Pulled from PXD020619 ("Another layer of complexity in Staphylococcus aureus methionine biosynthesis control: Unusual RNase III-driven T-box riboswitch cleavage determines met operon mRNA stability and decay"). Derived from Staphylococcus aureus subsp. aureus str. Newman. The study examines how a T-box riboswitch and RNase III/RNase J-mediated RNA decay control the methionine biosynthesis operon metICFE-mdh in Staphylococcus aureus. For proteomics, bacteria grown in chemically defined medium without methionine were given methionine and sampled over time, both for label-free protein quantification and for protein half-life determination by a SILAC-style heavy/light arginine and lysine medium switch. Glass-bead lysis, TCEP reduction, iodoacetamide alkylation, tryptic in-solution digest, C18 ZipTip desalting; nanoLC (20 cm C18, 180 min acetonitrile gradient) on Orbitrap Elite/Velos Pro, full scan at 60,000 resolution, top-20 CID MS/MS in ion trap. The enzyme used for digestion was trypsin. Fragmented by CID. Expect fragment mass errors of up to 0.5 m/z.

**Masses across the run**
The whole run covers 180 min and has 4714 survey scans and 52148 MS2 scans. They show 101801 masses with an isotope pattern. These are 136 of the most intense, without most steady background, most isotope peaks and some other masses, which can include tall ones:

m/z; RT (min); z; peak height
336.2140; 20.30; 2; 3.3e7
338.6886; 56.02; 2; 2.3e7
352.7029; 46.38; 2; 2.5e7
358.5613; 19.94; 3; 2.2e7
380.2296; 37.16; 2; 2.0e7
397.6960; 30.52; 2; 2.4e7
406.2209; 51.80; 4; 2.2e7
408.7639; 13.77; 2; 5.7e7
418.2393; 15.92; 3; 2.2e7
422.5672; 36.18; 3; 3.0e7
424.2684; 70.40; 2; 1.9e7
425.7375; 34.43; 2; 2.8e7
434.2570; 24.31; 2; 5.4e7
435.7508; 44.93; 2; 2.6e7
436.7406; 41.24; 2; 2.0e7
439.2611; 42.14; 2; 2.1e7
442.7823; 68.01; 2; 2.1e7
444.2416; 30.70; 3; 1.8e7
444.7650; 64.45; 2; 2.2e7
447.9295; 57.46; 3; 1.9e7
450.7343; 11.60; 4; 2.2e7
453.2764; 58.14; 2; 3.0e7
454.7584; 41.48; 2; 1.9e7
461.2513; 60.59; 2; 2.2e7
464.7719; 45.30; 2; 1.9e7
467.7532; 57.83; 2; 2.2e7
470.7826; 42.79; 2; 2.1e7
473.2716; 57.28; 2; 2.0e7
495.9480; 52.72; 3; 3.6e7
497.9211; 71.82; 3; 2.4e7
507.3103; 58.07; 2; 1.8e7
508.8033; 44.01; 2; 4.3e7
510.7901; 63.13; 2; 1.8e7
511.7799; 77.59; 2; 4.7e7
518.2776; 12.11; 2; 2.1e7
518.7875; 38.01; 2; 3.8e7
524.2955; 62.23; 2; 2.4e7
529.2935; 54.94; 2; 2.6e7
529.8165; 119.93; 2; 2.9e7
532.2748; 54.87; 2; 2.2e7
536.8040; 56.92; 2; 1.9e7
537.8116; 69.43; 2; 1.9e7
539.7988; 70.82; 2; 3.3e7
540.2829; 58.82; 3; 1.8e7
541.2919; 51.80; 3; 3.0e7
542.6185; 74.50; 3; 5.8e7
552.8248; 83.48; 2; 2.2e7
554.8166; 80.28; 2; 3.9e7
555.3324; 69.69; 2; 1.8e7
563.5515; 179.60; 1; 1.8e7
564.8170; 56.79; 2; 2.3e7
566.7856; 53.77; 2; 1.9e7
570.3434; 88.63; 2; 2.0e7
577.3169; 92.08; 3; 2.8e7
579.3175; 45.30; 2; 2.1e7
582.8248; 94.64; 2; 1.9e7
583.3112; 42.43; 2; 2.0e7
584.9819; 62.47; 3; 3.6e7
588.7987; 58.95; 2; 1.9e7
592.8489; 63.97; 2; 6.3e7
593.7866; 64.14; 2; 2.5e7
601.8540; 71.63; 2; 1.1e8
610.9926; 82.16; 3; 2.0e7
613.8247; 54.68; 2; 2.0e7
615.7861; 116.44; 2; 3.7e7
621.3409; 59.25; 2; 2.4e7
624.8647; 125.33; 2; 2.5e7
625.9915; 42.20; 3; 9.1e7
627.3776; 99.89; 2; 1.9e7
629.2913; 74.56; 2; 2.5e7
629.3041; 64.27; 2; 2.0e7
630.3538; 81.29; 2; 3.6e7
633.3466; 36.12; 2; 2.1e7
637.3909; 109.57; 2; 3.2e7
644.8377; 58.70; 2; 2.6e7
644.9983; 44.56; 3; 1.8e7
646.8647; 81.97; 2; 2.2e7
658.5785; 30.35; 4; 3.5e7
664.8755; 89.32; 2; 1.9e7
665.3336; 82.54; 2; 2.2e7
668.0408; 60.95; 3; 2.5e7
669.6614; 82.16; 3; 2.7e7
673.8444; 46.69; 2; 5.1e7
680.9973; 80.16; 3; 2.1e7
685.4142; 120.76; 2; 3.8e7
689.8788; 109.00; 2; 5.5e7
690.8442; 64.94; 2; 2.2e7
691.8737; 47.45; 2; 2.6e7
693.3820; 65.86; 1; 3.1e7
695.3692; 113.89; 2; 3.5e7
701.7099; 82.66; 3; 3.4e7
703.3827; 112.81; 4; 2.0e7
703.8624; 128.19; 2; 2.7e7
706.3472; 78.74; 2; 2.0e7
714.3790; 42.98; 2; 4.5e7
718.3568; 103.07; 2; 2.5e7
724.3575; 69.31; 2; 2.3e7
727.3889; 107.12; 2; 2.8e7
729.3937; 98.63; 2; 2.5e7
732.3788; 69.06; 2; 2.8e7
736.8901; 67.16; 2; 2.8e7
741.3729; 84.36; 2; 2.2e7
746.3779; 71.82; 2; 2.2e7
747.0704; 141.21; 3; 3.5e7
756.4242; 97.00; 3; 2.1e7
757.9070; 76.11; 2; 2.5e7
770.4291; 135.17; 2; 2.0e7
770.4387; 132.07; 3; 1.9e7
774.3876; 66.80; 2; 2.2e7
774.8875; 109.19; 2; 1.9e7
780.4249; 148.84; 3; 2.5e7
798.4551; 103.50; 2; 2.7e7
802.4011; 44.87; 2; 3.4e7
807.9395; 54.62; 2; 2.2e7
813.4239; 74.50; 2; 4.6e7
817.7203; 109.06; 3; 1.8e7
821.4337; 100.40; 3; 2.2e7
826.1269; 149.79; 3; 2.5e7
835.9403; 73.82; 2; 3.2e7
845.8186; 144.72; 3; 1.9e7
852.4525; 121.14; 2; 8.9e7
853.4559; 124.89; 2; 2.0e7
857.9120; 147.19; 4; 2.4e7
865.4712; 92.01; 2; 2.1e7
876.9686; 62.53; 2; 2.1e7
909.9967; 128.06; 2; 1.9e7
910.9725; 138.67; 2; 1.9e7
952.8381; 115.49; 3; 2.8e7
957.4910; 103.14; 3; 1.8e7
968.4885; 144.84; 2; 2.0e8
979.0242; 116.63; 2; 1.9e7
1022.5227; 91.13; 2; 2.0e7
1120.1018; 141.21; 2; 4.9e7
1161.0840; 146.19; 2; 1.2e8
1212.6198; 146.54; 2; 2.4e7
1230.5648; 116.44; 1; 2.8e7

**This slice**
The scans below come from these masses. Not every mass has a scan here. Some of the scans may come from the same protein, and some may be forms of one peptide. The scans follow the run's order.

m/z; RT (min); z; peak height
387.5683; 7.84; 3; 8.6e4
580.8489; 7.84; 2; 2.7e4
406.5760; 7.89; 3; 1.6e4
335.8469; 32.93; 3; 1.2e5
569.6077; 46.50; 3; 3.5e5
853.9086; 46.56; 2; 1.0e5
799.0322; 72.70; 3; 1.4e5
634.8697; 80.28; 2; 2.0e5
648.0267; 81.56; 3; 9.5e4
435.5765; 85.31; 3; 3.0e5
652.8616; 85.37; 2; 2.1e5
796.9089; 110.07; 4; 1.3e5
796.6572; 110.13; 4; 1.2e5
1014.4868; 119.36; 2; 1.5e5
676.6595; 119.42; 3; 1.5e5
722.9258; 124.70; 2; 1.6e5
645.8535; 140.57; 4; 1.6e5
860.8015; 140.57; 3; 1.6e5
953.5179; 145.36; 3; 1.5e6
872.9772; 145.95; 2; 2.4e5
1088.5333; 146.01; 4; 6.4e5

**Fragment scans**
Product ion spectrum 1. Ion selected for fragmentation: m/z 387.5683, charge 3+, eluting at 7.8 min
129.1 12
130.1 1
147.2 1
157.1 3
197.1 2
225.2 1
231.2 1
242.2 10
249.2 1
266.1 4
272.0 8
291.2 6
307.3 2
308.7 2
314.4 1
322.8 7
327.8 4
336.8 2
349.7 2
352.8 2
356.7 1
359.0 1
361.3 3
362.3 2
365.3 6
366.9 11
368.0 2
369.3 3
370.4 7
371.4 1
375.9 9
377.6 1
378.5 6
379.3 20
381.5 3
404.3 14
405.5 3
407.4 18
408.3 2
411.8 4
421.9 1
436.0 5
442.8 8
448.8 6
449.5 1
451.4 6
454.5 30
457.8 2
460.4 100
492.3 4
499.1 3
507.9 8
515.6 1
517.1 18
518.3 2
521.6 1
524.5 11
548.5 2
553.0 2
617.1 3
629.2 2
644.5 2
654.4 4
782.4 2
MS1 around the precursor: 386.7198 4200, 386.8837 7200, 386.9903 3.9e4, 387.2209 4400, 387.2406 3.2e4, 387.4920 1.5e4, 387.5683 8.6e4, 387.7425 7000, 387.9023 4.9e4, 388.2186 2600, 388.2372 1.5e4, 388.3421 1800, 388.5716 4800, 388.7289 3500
Ion assignments: y3 +GSK = 291.2, y4 +I = 404.3, y6 +HI = 654.4, y6^2 = 327.8, y7 +Q = 782.4, y8^2 +H = 460.4, y9^2 +K = 524.5, b2 +LK = 242.2, b5 +HQH = 644.5, b5^2 = 322.8, b7^2 +II = 436.0, b9^2 +GS = 507.9, y1-18 = 129.1, b3-18 = 361.3, b3 or b6^2 = 379.3, y4 iso1 = 405.5
Shortlist:
* LKHQHIIGSK, high

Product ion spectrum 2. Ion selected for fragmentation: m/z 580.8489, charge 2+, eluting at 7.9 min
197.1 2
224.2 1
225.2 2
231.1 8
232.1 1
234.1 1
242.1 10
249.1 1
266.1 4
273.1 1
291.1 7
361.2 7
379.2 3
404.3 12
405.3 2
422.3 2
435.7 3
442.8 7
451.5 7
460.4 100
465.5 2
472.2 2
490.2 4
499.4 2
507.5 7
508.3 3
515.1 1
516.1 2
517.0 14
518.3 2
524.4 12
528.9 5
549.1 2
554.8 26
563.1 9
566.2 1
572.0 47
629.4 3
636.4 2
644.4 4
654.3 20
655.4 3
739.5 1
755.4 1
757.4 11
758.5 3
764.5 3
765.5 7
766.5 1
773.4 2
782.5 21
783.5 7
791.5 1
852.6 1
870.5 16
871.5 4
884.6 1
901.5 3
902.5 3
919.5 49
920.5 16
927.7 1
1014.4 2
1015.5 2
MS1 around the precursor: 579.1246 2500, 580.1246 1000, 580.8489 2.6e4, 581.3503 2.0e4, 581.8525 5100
The same neutral mass as scan 1, at another charge and at about the same time. Shared peaks include scan 1's b2, b5, y3, y4, y6, y7, y8^2 and y9^2.
Ion assignments: y2 +SK = 234.1, y3 +G = 291.1, y4 +I = 404.3, y6 +HI = 654.3, y7 +Q = 782.5, y8 +H = 919.5, y8^2 = 460.4, y9^2 +K = 524.4, b2 +LK = 242.1, b3 +H = 379.2, b5 +QH = 644.4, b6 +I = 757.4, b7 +I = 870.5, y7-18 = 764.5, y7-17 = 765.5, y8-18 = 901.5, b3-18 = 361.2, b4-17 = 490.2, p-18^2 = 572.0, y4 iso1 = 405.3, y6 iso1 = 655.4, b6 iso1 = 758.5, y7-17 iso1 = 766.5, y7 iso1 = 783.5, b7 iso1 = 871.5, y8 iso1 = 920.5
Shortlist:
* LKHQHIIGSK, high

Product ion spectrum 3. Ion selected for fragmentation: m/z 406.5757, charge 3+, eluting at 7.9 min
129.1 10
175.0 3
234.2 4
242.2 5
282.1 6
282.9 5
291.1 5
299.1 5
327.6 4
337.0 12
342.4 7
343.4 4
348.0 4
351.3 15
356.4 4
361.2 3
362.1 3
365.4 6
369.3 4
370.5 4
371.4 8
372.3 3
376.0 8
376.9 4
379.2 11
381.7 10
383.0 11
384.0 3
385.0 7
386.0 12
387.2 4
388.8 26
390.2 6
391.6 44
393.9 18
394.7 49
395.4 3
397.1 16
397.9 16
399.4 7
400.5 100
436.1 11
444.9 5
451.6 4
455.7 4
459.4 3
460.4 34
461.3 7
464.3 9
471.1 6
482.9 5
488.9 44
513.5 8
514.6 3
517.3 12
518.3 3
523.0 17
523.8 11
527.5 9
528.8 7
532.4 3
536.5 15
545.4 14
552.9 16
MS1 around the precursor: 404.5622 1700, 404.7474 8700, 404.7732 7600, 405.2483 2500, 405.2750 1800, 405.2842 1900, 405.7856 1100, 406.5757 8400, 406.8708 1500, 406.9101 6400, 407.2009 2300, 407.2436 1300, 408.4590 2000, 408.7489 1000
Ion assignments: y2 +SK = 234.2, y3 +G = 291.1, y5 +II = 517.3, y8^2 +HQH[+57.0215] = 488.9, y9^2 +K = 552.9, b2 +LK = 242.2, b3 +H = 379.2, b7^2 = 464.3, b9^2 +GS = 536.5, y1-18 = 129.1, b9-18^2 = 527.5, b5^2 or a3 = 351.3, p-18^3 = 400.5, y5 iso1 = 518.3
Shortlist:
* LKHQH[+57.0215]IIGSK, low
* LKH[+57.0215]QHIIGSK, very low
Localization is not certain.

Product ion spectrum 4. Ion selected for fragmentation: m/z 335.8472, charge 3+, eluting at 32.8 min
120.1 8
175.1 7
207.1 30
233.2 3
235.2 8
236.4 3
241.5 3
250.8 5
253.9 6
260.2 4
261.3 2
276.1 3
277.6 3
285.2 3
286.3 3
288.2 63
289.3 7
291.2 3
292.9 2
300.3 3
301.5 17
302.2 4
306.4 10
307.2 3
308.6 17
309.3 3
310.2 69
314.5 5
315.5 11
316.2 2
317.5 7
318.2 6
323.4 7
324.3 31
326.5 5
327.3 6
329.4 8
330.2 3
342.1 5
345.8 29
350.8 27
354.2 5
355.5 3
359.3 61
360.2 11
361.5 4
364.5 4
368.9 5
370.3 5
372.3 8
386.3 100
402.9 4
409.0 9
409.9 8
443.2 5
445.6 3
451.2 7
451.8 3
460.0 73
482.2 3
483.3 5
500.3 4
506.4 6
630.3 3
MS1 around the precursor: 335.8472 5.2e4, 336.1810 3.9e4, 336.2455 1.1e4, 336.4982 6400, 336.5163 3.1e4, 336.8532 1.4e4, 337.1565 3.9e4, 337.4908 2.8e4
Ion assignments: y1 +R = 175.1, y2 +I = 288.2, y3 +A = 359.3, y4 +F = 506.4, y6^2 +HQ = 386.3, y7^2 +F = 460.0, b2 +SF = 235.2, b3 +H = 372.3, b4 +Q = 500.3, b5^2 +F = 324.3, b5-18^2 = 315.5, b6-18^2 = 350.8, a2 = 207.1, F immonium = 120.1, y3 iso1 = 360.2
Shortlist:
* SFHQFAIR, high

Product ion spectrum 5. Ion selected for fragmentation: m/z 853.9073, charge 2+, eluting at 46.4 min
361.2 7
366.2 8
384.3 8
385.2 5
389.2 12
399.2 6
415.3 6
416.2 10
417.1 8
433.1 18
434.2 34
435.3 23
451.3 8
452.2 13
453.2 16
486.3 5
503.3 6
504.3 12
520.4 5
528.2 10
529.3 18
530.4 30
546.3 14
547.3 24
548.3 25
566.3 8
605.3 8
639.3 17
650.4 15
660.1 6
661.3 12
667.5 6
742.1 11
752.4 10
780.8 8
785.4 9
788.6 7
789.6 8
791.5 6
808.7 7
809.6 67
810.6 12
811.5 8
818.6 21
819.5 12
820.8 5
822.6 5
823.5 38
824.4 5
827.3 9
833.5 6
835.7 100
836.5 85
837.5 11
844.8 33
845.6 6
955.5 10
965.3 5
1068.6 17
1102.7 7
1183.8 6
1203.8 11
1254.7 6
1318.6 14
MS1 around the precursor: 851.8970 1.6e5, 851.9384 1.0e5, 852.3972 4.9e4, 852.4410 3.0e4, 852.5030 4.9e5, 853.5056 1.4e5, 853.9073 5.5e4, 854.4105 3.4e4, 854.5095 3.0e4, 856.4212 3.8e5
Ion assignments: y4 = 389.2, y5 +N[+0.9840] = 504.3, y6 +T = 605.3, y9 +VNH = 955.5, y10 +L = 1068.6, y12 +AD = 1254.7, y14^2 +DI = 742.1, y15^2 +S = 785.4, b4 = 453.2, b6 +AD = 639.3, b7 +L = 752.4, b10 +VNH = 1102.7, b12 +TN[+0.9840] = 1318.6, y5-18 = 486.3, b8-18 = 833.5, p-18^2 = 844.8
Shortlist:
* HSDIADLVNHTN[+0.9840]GQGK, high

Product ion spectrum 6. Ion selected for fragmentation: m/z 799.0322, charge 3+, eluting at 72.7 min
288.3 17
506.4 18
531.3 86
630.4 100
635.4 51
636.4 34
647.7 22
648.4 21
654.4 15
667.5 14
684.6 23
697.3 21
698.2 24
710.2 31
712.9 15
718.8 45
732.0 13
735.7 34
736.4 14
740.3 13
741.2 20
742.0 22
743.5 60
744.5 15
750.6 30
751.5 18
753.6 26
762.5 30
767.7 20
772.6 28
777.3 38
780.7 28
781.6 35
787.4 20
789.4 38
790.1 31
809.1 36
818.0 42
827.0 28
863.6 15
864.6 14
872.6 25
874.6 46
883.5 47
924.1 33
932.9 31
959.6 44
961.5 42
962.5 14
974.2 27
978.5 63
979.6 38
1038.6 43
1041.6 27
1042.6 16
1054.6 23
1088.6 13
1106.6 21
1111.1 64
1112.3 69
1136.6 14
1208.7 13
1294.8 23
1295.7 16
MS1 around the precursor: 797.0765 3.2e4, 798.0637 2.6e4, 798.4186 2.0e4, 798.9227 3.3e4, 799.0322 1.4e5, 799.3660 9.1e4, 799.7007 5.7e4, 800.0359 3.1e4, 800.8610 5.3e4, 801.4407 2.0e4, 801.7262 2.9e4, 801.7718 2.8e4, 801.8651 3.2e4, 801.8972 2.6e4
Ion assignments: y2 +IR = 288.3, y4 +DQ = 531.3, y5 +V = 630.4, y6 +L = 743.5, y7 +E = 872.6, y8 +S = 959.6, y9 +E = 1088.6, y13^2 = 740.3, y14^2 +H = 809.1, y17^2 +NSE = 974.2, y18^2 +E = 1038.6, y19^2 +F = 1112.3, y19^3 = 742.0, b10 = 1136.6, b12^2 +GN = 654.4, b13^2 +E = 718.8, b14^2 +S = 762.5, b15^2 +E = 827.0, b16^2 +L = 883.5, b17^2 +V = 932.9, b19^2 +DQ = 1054.6, b20^2 +I = 1111.1, b14-18^2 = 753.6, b15-18^2 = 818.0, b16-18^2 = 874.6, b17-18^2 = 924.1, y6 iso1 = 744.5
Shortlist:
* TAFENSEHGYGNESELVDQIR, high

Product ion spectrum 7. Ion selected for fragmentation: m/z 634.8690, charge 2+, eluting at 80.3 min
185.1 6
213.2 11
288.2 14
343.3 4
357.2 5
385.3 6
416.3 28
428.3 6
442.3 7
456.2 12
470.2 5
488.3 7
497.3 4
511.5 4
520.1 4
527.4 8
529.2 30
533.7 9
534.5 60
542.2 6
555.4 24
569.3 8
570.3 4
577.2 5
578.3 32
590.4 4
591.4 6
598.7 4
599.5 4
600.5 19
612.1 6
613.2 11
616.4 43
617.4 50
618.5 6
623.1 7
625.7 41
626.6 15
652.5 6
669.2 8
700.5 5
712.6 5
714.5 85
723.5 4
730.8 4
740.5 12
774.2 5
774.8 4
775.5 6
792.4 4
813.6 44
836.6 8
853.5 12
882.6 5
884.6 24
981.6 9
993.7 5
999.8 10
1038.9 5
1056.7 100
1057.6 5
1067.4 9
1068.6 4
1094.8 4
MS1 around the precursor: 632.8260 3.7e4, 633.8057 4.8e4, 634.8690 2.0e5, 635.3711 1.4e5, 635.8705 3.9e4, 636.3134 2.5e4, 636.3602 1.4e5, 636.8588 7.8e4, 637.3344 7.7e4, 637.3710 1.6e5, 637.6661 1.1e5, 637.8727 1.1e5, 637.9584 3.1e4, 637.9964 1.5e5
Ion assignments: y2 +LR = 288.2, y3 +Q = 416.3, y5 +AL = 600.5, y6 +N = 714.5, y7 +V = 813.6, y8 +A = 884.6, y9 +D = 999.8, y10 +G = 1056.7, y10^2 = 529.2, y11^2 +V = 578.3, b2 +IV = 213.2, b4 +GD = 385.3, b5 +A = 456.2, b6 +V = 555.4, b8 +NA = 740.5, b9 +L = 853.5, b10 +Q = 981.6, b11 +L = 1094.8, y4-18 = 511.5, b7-17 = 652.5, b8-17 = 723.5, b9-17 = 836.6, a5 = 428.3, a6 = 527.4, p-18^2 = 625.7, y10 iso1 = 1057.6
Shortlist:
* IVGDAVNALQLR, high

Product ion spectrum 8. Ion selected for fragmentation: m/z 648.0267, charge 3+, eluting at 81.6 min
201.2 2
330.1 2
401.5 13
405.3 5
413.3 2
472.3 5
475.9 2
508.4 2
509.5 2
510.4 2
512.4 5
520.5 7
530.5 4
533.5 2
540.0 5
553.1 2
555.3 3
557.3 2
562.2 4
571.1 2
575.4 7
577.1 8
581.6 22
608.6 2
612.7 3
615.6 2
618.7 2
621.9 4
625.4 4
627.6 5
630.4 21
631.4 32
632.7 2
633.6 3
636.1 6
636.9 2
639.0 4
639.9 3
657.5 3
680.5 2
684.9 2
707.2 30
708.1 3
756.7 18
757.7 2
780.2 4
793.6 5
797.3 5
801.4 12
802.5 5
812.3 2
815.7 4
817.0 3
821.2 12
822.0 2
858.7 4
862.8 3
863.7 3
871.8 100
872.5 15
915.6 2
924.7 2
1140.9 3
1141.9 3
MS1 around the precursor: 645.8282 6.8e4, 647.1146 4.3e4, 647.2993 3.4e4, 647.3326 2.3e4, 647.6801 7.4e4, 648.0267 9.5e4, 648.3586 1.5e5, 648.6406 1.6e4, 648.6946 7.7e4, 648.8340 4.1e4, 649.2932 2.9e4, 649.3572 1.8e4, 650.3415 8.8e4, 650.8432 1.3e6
Ion assignments: y4 = 472.3, y6 +GK = 657.5, y9^2 +NMH = 520.5, y10^2 +L = 577.1, y12^2 +LF = 707.2, y13^2 +V = 756.7, y14^2 +E = 821.2, y15^2 +T = 871.8, y15^3 = 581.6, b2 +TV = 201.2, b9^2 = 509.5, b6-18 = 625.4
Shortlist:
* TVTEVLFLNMHGKPLSR, high

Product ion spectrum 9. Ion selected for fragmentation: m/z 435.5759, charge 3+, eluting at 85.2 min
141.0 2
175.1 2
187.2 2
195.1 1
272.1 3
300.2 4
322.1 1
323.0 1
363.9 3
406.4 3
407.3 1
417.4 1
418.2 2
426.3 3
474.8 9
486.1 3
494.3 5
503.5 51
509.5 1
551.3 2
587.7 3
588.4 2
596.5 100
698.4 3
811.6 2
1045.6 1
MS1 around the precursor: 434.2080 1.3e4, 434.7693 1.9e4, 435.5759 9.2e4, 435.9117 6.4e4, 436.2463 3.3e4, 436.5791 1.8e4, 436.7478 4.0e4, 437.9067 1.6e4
Ion assignments: y4 = 551.3, y5 +F = 698.4, y6 +L = 811.6, y7^2 +H = 474.8, y8^2 +G = 503.5, y9^2 +W = 596.5, b2 +IW = 300.2, b4 +GH = 494.3, b8 = 1045.6, a2 = 272.1
Shortlist:
* IWGHLFQYIK, high

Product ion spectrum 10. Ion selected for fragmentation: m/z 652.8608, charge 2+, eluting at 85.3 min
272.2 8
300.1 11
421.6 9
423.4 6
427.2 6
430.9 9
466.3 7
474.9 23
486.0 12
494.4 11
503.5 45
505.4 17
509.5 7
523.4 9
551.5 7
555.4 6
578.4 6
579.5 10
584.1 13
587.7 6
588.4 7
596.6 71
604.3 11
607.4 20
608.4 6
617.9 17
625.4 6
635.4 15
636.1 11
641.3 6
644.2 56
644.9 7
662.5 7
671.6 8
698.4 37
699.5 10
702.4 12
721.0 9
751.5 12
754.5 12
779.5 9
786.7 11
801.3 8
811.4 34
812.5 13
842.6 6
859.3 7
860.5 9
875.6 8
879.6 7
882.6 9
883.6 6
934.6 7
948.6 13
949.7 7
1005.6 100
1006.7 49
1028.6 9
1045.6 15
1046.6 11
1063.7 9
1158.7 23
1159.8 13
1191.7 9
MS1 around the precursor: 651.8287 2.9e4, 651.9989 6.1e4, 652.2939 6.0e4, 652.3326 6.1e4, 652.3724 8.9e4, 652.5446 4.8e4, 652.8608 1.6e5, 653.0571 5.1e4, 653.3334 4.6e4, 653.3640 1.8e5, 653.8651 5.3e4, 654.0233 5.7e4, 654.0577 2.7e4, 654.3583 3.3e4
The same neutral mass as scan 9, at another charge and at about the same time. Shared peaks include scan 9's b4, b8, y4, y5, y6, y7^2, y8^2 and y9^2.
Ion assignments: y3 +YIK = 423.4, y4 +Q = 551.5, y5 +F = 698.4, y6 +L = 811.4, y7 +H = 948.6, y7^2 = 474.9, y8 +G = 1005.6, y8^2 = 503.5, y9 +W = 1191.7, y9^2 = 596.6, b2 +IW = 300.1, b4 +GH = 494.4, b5 +L = 607.4, b6 +F = 754.5, b7 +Q = 882.6, b8 +Y = 1045.6, b8^2 = 523.4, b9 +I = 1158.7, b8-17 = 1028.6, a2 = 272.2, a4 = 466.3, p-18^2 = 644.2, b5 iso1 = 608.4, y5 iso1 = 699.5, y6 iso1 = 812.5, b7 iso1 = 883.6, y7 iso1 = 949.7, y8 iso1 = 1006.7, b8 iso1 = 1046.6, b9 iso1 = 1159.8
Shortlist:
* IWGHLFQYIK, high

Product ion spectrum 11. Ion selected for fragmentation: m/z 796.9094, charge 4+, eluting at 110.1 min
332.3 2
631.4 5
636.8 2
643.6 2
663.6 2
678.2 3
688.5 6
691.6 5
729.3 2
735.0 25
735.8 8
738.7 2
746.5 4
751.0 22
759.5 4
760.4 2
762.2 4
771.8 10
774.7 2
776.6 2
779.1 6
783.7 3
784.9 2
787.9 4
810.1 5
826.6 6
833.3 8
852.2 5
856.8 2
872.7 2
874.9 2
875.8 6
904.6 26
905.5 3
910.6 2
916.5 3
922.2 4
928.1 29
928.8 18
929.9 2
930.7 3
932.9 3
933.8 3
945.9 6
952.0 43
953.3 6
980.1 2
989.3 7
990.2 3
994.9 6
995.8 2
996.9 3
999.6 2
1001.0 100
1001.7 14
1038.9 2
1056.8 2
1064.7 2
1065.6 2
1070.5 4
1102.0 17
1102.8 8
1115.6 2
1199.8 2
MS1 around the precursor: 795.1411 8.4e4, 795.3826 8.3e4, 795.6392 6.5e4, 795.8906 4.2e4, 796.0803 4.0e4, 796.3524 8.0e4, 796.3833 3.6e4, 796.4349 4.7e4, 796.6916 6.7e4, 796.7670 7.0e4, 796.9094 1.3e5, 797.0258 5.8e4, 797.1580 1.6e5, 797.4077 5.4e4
Ion assignments: y6 = 631.4, y7 +G = 688.5, y15^2 = 810.1, y25^3 = 904.6, y26^3 +A = 928.1, y28^3 +FA = 1001.0, b21^3 = 771.8
Shortlist:
* ALFAASFVTHFSGQTPHIHFDIAGPATTNK picked at isotope +1, fairly high
* ALFAASFVTHFSGQ[+0.9840]TPHIHFDIAGPATTNK, very low
The extra dalton could be deamidation or an isotope peak.

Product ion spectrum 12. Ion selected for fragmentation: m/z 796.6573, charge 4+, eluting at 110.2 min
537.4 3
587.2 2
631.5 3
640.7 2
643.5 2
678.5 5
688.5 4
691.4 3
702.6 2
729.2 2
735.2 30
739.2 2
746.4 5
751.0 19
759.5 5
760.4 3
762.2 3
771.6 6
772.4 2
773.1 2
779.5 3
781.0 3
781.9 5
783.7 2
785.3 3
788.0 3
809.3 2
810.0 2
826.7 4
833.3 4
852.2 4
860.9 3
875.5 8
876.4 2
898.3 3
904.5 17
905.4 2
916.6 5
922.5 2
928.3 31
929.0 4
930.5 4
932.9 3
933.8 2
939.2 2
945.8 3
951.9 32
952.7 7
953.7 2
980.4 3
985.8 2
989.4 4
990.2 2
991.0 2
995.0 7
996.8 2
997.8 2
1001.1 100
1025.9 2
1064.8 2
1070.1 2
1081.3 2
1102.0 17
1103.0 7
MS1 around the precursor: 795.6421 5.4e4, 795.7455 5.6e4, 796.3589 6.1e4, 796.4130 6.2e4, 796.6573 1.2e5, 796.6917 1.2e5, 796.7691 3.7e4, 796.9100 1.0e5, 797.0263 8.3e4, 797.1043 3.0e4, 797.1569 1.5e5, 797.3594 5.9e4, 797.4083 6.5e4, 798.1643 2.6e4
Ion assignments: y25^3 = 904.5, y26^3 +A = 928.3, y27^3 +A = 951.9
Shortlist:
* ALFAASFVTHFSGQTPHIHFDIAGPATTNK, fairly high

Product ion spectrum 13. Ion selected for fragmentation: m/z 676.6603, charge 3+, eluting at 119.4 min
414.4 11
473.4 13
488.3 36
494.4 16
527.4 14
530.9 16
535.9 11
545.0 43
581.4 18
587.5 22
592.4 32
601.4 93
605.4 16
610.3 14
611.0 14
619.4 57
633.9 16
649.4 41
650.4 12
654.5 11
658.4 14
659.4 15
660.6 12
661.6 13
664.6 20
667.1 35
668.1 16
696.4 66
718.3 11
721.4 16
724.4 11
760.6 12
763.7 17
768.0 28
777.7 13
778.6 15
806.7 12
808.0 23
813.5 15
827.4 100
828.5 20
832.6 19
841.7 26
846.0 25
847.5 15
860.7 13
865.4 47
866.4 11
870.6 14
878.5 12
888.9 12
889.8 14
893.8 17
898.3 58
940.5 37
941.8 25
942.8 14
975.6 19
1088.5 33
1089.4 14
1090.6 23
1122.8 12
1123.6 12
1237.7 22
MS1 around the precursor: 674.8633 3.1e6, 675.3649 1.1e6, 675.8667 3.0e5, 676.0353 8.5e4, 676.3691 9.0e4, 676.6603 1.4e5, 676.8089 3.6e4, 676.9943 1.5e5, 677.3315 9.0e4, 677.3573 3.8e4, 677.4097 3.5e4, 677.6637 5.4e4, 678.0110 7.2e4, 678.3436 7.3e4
Ion assignments: y4 = 494.4, y5 +S = 581.4, y6 +D = 696.4, y7 +M = 827.4, y7^2 = 414.4, y8 +L = 940.5, y9^2 +L = 527.4, y11^2 +TY = 659.4, b8^2 = 488.3, b9 +L = 1088.5, b9^2 = 545.0, b10^2 +L = 601.4, b11^2 +M = 667.1, b12^2 +D = 724.4, b13^2 +S = 768.0, b14^2 +F = 841.7, b15^2 +I = 898.3, b9-18^2 = 535.9, b10-18^2 = 592.4, b14-18^2 = 832.6, b15-18^2 = 888.9, y7 iso1 = 828.5, b9 iso1 = 1089.4
Shortlist:
* SEHIEDTYLLMDSFISK, high

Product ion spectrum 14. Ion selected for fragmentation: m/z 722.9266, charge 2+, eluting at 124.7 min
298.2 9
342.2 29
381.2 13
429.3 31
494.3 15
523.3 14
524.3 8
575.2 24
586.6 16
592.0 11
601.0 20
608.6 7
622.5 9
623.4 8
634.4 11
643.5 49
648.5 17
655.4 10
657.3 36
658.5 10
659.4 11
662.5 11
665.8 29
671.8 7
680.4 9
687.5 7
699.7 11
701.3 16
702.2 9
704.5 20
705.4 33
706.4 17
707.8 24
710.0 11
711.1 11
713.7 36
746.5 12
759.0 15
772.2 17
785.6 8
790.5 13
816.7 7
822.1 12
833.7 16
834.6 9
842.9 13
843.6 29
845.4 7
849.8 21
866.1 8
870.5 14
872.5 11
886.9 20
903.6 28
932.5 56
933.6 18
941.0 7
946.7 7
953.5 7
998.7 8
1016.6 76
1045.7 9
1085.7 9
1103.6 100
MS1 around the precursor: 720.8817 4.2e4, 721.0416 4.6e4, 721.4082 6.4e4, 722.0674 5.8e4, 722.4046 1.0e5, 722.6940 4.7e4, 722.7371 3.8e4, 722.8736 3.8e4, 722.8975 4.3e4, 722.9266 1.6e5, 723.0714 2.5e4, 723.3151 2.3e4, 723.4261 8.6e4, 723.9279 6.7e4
Ion assignments: y3 +PIL = 342.2, y4 +S = 429.3, y6 +LL = 655.4, y8 +SQ = 870.5, b5 = 575.2, b6 +S = 662.5, b7 +Q = 790.5, b8 +L = 903.6, b9 +L = 1016.6, b10 +S = 1103.6, b12^2 +PI = 657.3, b9-18 = 998.7, b10-18 = 1085.7, a6 = 634.4, p-18^2 = 713.7
Shortlist:
* FKEGISQLLSPIL, high

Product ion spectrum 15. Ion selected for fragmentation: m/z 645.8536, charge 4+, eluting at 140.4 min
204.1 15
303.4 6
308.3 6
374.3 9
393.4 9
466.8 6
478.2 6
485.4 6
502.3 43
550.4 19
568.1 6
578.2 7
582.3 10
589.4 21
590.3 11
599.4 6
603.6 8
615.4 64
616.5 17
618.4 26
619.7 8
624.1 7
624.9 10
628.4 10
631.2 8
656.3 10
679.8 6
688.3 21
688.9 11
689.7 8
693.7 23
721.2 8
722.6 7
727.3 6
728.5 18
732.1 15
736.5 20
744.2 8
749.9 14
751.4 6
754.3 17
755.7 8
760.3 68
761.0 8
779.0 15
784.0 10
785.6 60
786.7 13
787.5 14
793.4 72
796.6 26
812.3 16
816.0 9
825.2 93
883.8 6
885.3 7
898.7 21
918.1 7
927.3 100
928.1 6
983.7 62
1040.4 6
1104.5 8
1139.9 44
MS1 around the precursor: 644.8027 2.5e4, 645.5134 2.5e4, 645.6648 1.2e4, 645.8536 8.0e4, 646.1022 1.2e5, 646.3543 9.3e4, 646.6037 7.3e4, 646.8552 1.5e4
Ion assignments: y2 +GK = 204.1, y3 +V = 303.4, y4 +A = 374.3, y5 +Q = 502.3, y6 +L = 615.4, y6^2 = 308.3, y7 +L = 728.5, y8 +G = 785.6, y9^2 +F = 466.8, y12^2 +SEG = 603.6, b10^2 = 582.3, b13^2 +LVS = 732.1, b14^2 +E = 796.6, b15^2 +G = 825.2, b15^3 = 550.4, b16^2 +F = 898.7, b17^2 +G = 927.3, b17^3 = 618.4, b18^2 +L = 983.7, b18^3 = 656.3, b20^2 +LQ = 1104.5, b20^3 = 736.5, b21^2 +A = 1139.9, b22^3 +V = 793.4, b23^3 +G = 812.3, y5-17 = 485.4, b15-18^2 = 816.0, b17-18^2 = 918.1, y15^2 or b21^3 = 760.3, y6 iso1 = 616.5, y8 iso1 = 786.7
Shortlist:
* VKVDVKDYDTLVSEGFGLLQAVGK, high

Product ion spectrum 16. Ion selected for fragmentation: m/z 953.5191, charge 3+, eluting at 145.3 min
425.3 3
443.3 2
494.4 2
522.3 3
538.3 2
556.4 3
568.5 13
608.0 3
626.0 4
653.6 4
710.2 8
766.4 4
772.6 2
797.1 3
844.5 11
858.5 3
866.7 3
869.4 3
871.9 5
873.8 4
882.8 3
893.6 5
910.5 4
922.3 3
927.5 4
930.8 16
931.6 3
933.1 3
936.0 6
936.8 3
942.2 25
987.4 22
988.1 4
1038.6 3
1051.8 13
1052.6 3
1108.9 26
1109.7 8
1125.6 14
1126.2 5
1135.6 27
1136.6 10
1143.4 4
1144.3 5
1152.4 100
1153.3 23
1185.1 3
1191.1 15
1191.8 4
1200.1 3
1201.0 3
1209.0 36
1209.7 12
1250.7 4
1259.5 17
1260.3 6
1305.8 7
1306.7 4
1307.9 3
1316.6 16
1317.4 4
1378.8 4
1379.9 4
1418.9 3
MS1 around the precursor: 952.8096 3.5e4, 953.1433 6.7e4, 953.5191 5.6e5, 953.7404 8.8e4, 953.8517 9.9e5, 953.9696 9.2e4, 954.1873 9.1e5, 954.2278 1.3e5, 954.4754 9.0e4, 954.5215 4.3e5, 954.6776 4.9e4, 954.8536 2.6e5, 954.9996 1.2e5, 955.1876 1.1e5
Ion assignments: y6 = 772.6, y8 +EH = 1038.6, y9 +P = 1135.6, y9^2 = 568.5, y11 +GI = 1305.8, y12 +I = 1418.9, y12^2 = 710.2, y13^2 +I = 766.4, y15^2 +TL = 873.8, y16^2 +N = 930.8, y17^2 +I = 987.4, y18^2 +E = 1051.8, y19^2 +N = 1108.9, y20^2 +S = 1152.4, y21^2 +L = 1209.0, y22^2 +T = 1259.5, y23^2 +N = 1316.6, b4 = 443.3, b5 +L = 556.4, b4-18 = 425.3, b5-18 = 538.3, b8-17 = 869.4, y9 iso1 = 1136.6, y11 iso1 = 1306.7
Shortlist:
* LNNTLSNEINTLIIGIPEHLNQLER, high

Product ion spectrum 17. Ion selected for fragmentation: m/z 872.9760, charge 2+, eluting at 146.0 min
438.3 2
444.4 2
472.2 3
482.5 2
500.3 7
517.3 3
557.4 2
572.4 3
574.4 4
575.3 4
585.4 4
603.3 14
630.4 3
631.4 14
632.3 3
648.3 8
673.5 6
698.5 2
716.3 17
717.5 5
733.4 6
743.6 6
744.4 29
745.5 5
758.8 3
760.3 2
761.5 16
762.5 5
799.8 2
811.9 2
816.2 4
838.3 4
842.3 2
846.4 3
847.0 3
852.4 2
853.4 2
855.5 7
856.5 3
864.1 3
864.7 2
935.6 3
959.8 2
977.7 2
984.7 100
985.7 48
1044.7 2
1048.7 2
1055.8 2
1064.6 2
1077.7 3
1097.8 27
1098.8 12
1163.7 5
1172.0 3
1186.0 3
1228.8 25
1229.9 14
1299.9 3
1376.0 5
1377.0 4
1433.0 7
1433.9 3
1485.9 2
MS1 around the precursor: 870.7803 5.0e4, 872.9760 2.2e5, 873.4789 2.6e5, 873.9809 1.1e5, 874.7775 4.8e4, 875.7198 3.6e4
Ion assignments: y4 = 574.4, y5 +V = 673.5, y7^2 +TI = 444.4, y8 +P = 984.7, y9 +I = 1097.8, y10 +M = 1228.8, y11 +F = 1376.0, y12 +G = 1433.0, y14^2 +PT = 816.2, b5 = 517.3, b6 +M = 648.3, b7 +I = 761.5, b12 = 1299.9, b13 +W = 1485.9, y4-17 = 557.4, b6-18 = 630.4, b6-17 = 631.4, b7-18 = 743.6, b7-17 = 744.4, a7 = 733.4, p-18^2 = 864.1, b6-17 iso1 = 632.3, b7-17 iso1 = 745.5, b7 iso1 = 762.5, y8 iso1 = 985.7, y9 iso1 = 1098.8, y10 iso1 = 1229.9, y11 iso1 = 1377.0, y12 iso1 = 1433.9
Shortlist:
* [+57.0215]-GPTGFMIPTIVQWLK, medium

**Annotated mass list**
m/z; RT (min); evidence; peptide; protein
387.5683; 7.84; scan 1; LKHQHIIGSK; ampA
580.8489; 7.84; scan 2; LKHQHIIGSK; ampA
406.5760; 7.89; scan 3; LKHQH[+57.0215]IIGSK (only a guess); ampA, if the peptide is right
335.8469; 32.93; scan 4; SFHQFAIR; xerD
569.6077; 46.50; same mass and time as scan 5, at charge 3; HSDIADLVNHTN[+0.9840]GQGK; ampA
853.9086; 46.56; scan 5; HSDIADLVNHTN[+0.9840]GQGK; ampA
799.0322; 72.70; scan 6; TAFENSEHGYGNESELVDQIR; Uncharacterized protein (A0A0H3KBL5)
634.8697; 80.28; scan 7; IVGDAVNALQLR; cls
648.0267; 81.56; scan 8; TVTEVLFLNMHGKPLSR; xerD
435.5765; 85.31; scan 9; IWGHLFQYIK; ampA
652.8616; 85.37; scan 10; IWGHLFQYIK; ampA
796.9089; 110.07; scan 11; ALFAASFVTHFSGQTPHIHFDIAGPATTNK picked at isotope +1; ampA
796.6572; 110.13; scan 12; ALFAASFVTHFSGQTPHIHFDIAGPATTNK; ampA
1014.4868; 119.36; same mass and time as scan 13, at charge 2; SEHIEDTYLLMDSFISK; ampA
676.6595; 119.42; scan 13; SEHIEDTYLLMDSFISK; ampA
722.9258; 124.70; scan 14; FKEGISQLLSPIL; cls
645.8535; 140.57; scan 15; VKVDVKDYDTLVSEGFGLLQAVGK; ampA
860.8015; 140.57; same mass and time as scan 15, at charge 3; VKVDVKDYDTLVSEGFGLLQAVGK; ampA
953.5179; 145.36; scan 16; LNNTLSNEINTLIIGIPEHLNQLER; ampA
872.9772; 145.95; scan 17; [+57.0215]-GPTGFMIPTIVQWLK (uncertain); ampA, if the peptide is right
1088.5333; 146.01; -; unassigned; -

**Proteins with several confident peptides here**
- Scans 1, 2, 5, 9, 10, 11, 12, 13, 15 and 16: 7 peptides of Probable cytosol aminopeptidase (ampA, A0A0H3K700). These scans cover residues 5-29, 44-53, 90-116, 208-231 and 422-467 of its 491 residues. Scans 3 and 17 may belong here too.
- Scans 4 and 8: 2 peptides of Tyrosine recombinase XerD (xerD, P0A0P2). These scans cover residues 79-86 and 202-218 of its 295 residues.
- Scans 7 and 14: 2 peptides of Cardiolipin synthase (cls, P63800). These scans cover residues 273-284 and 482-494 of its 494 residues.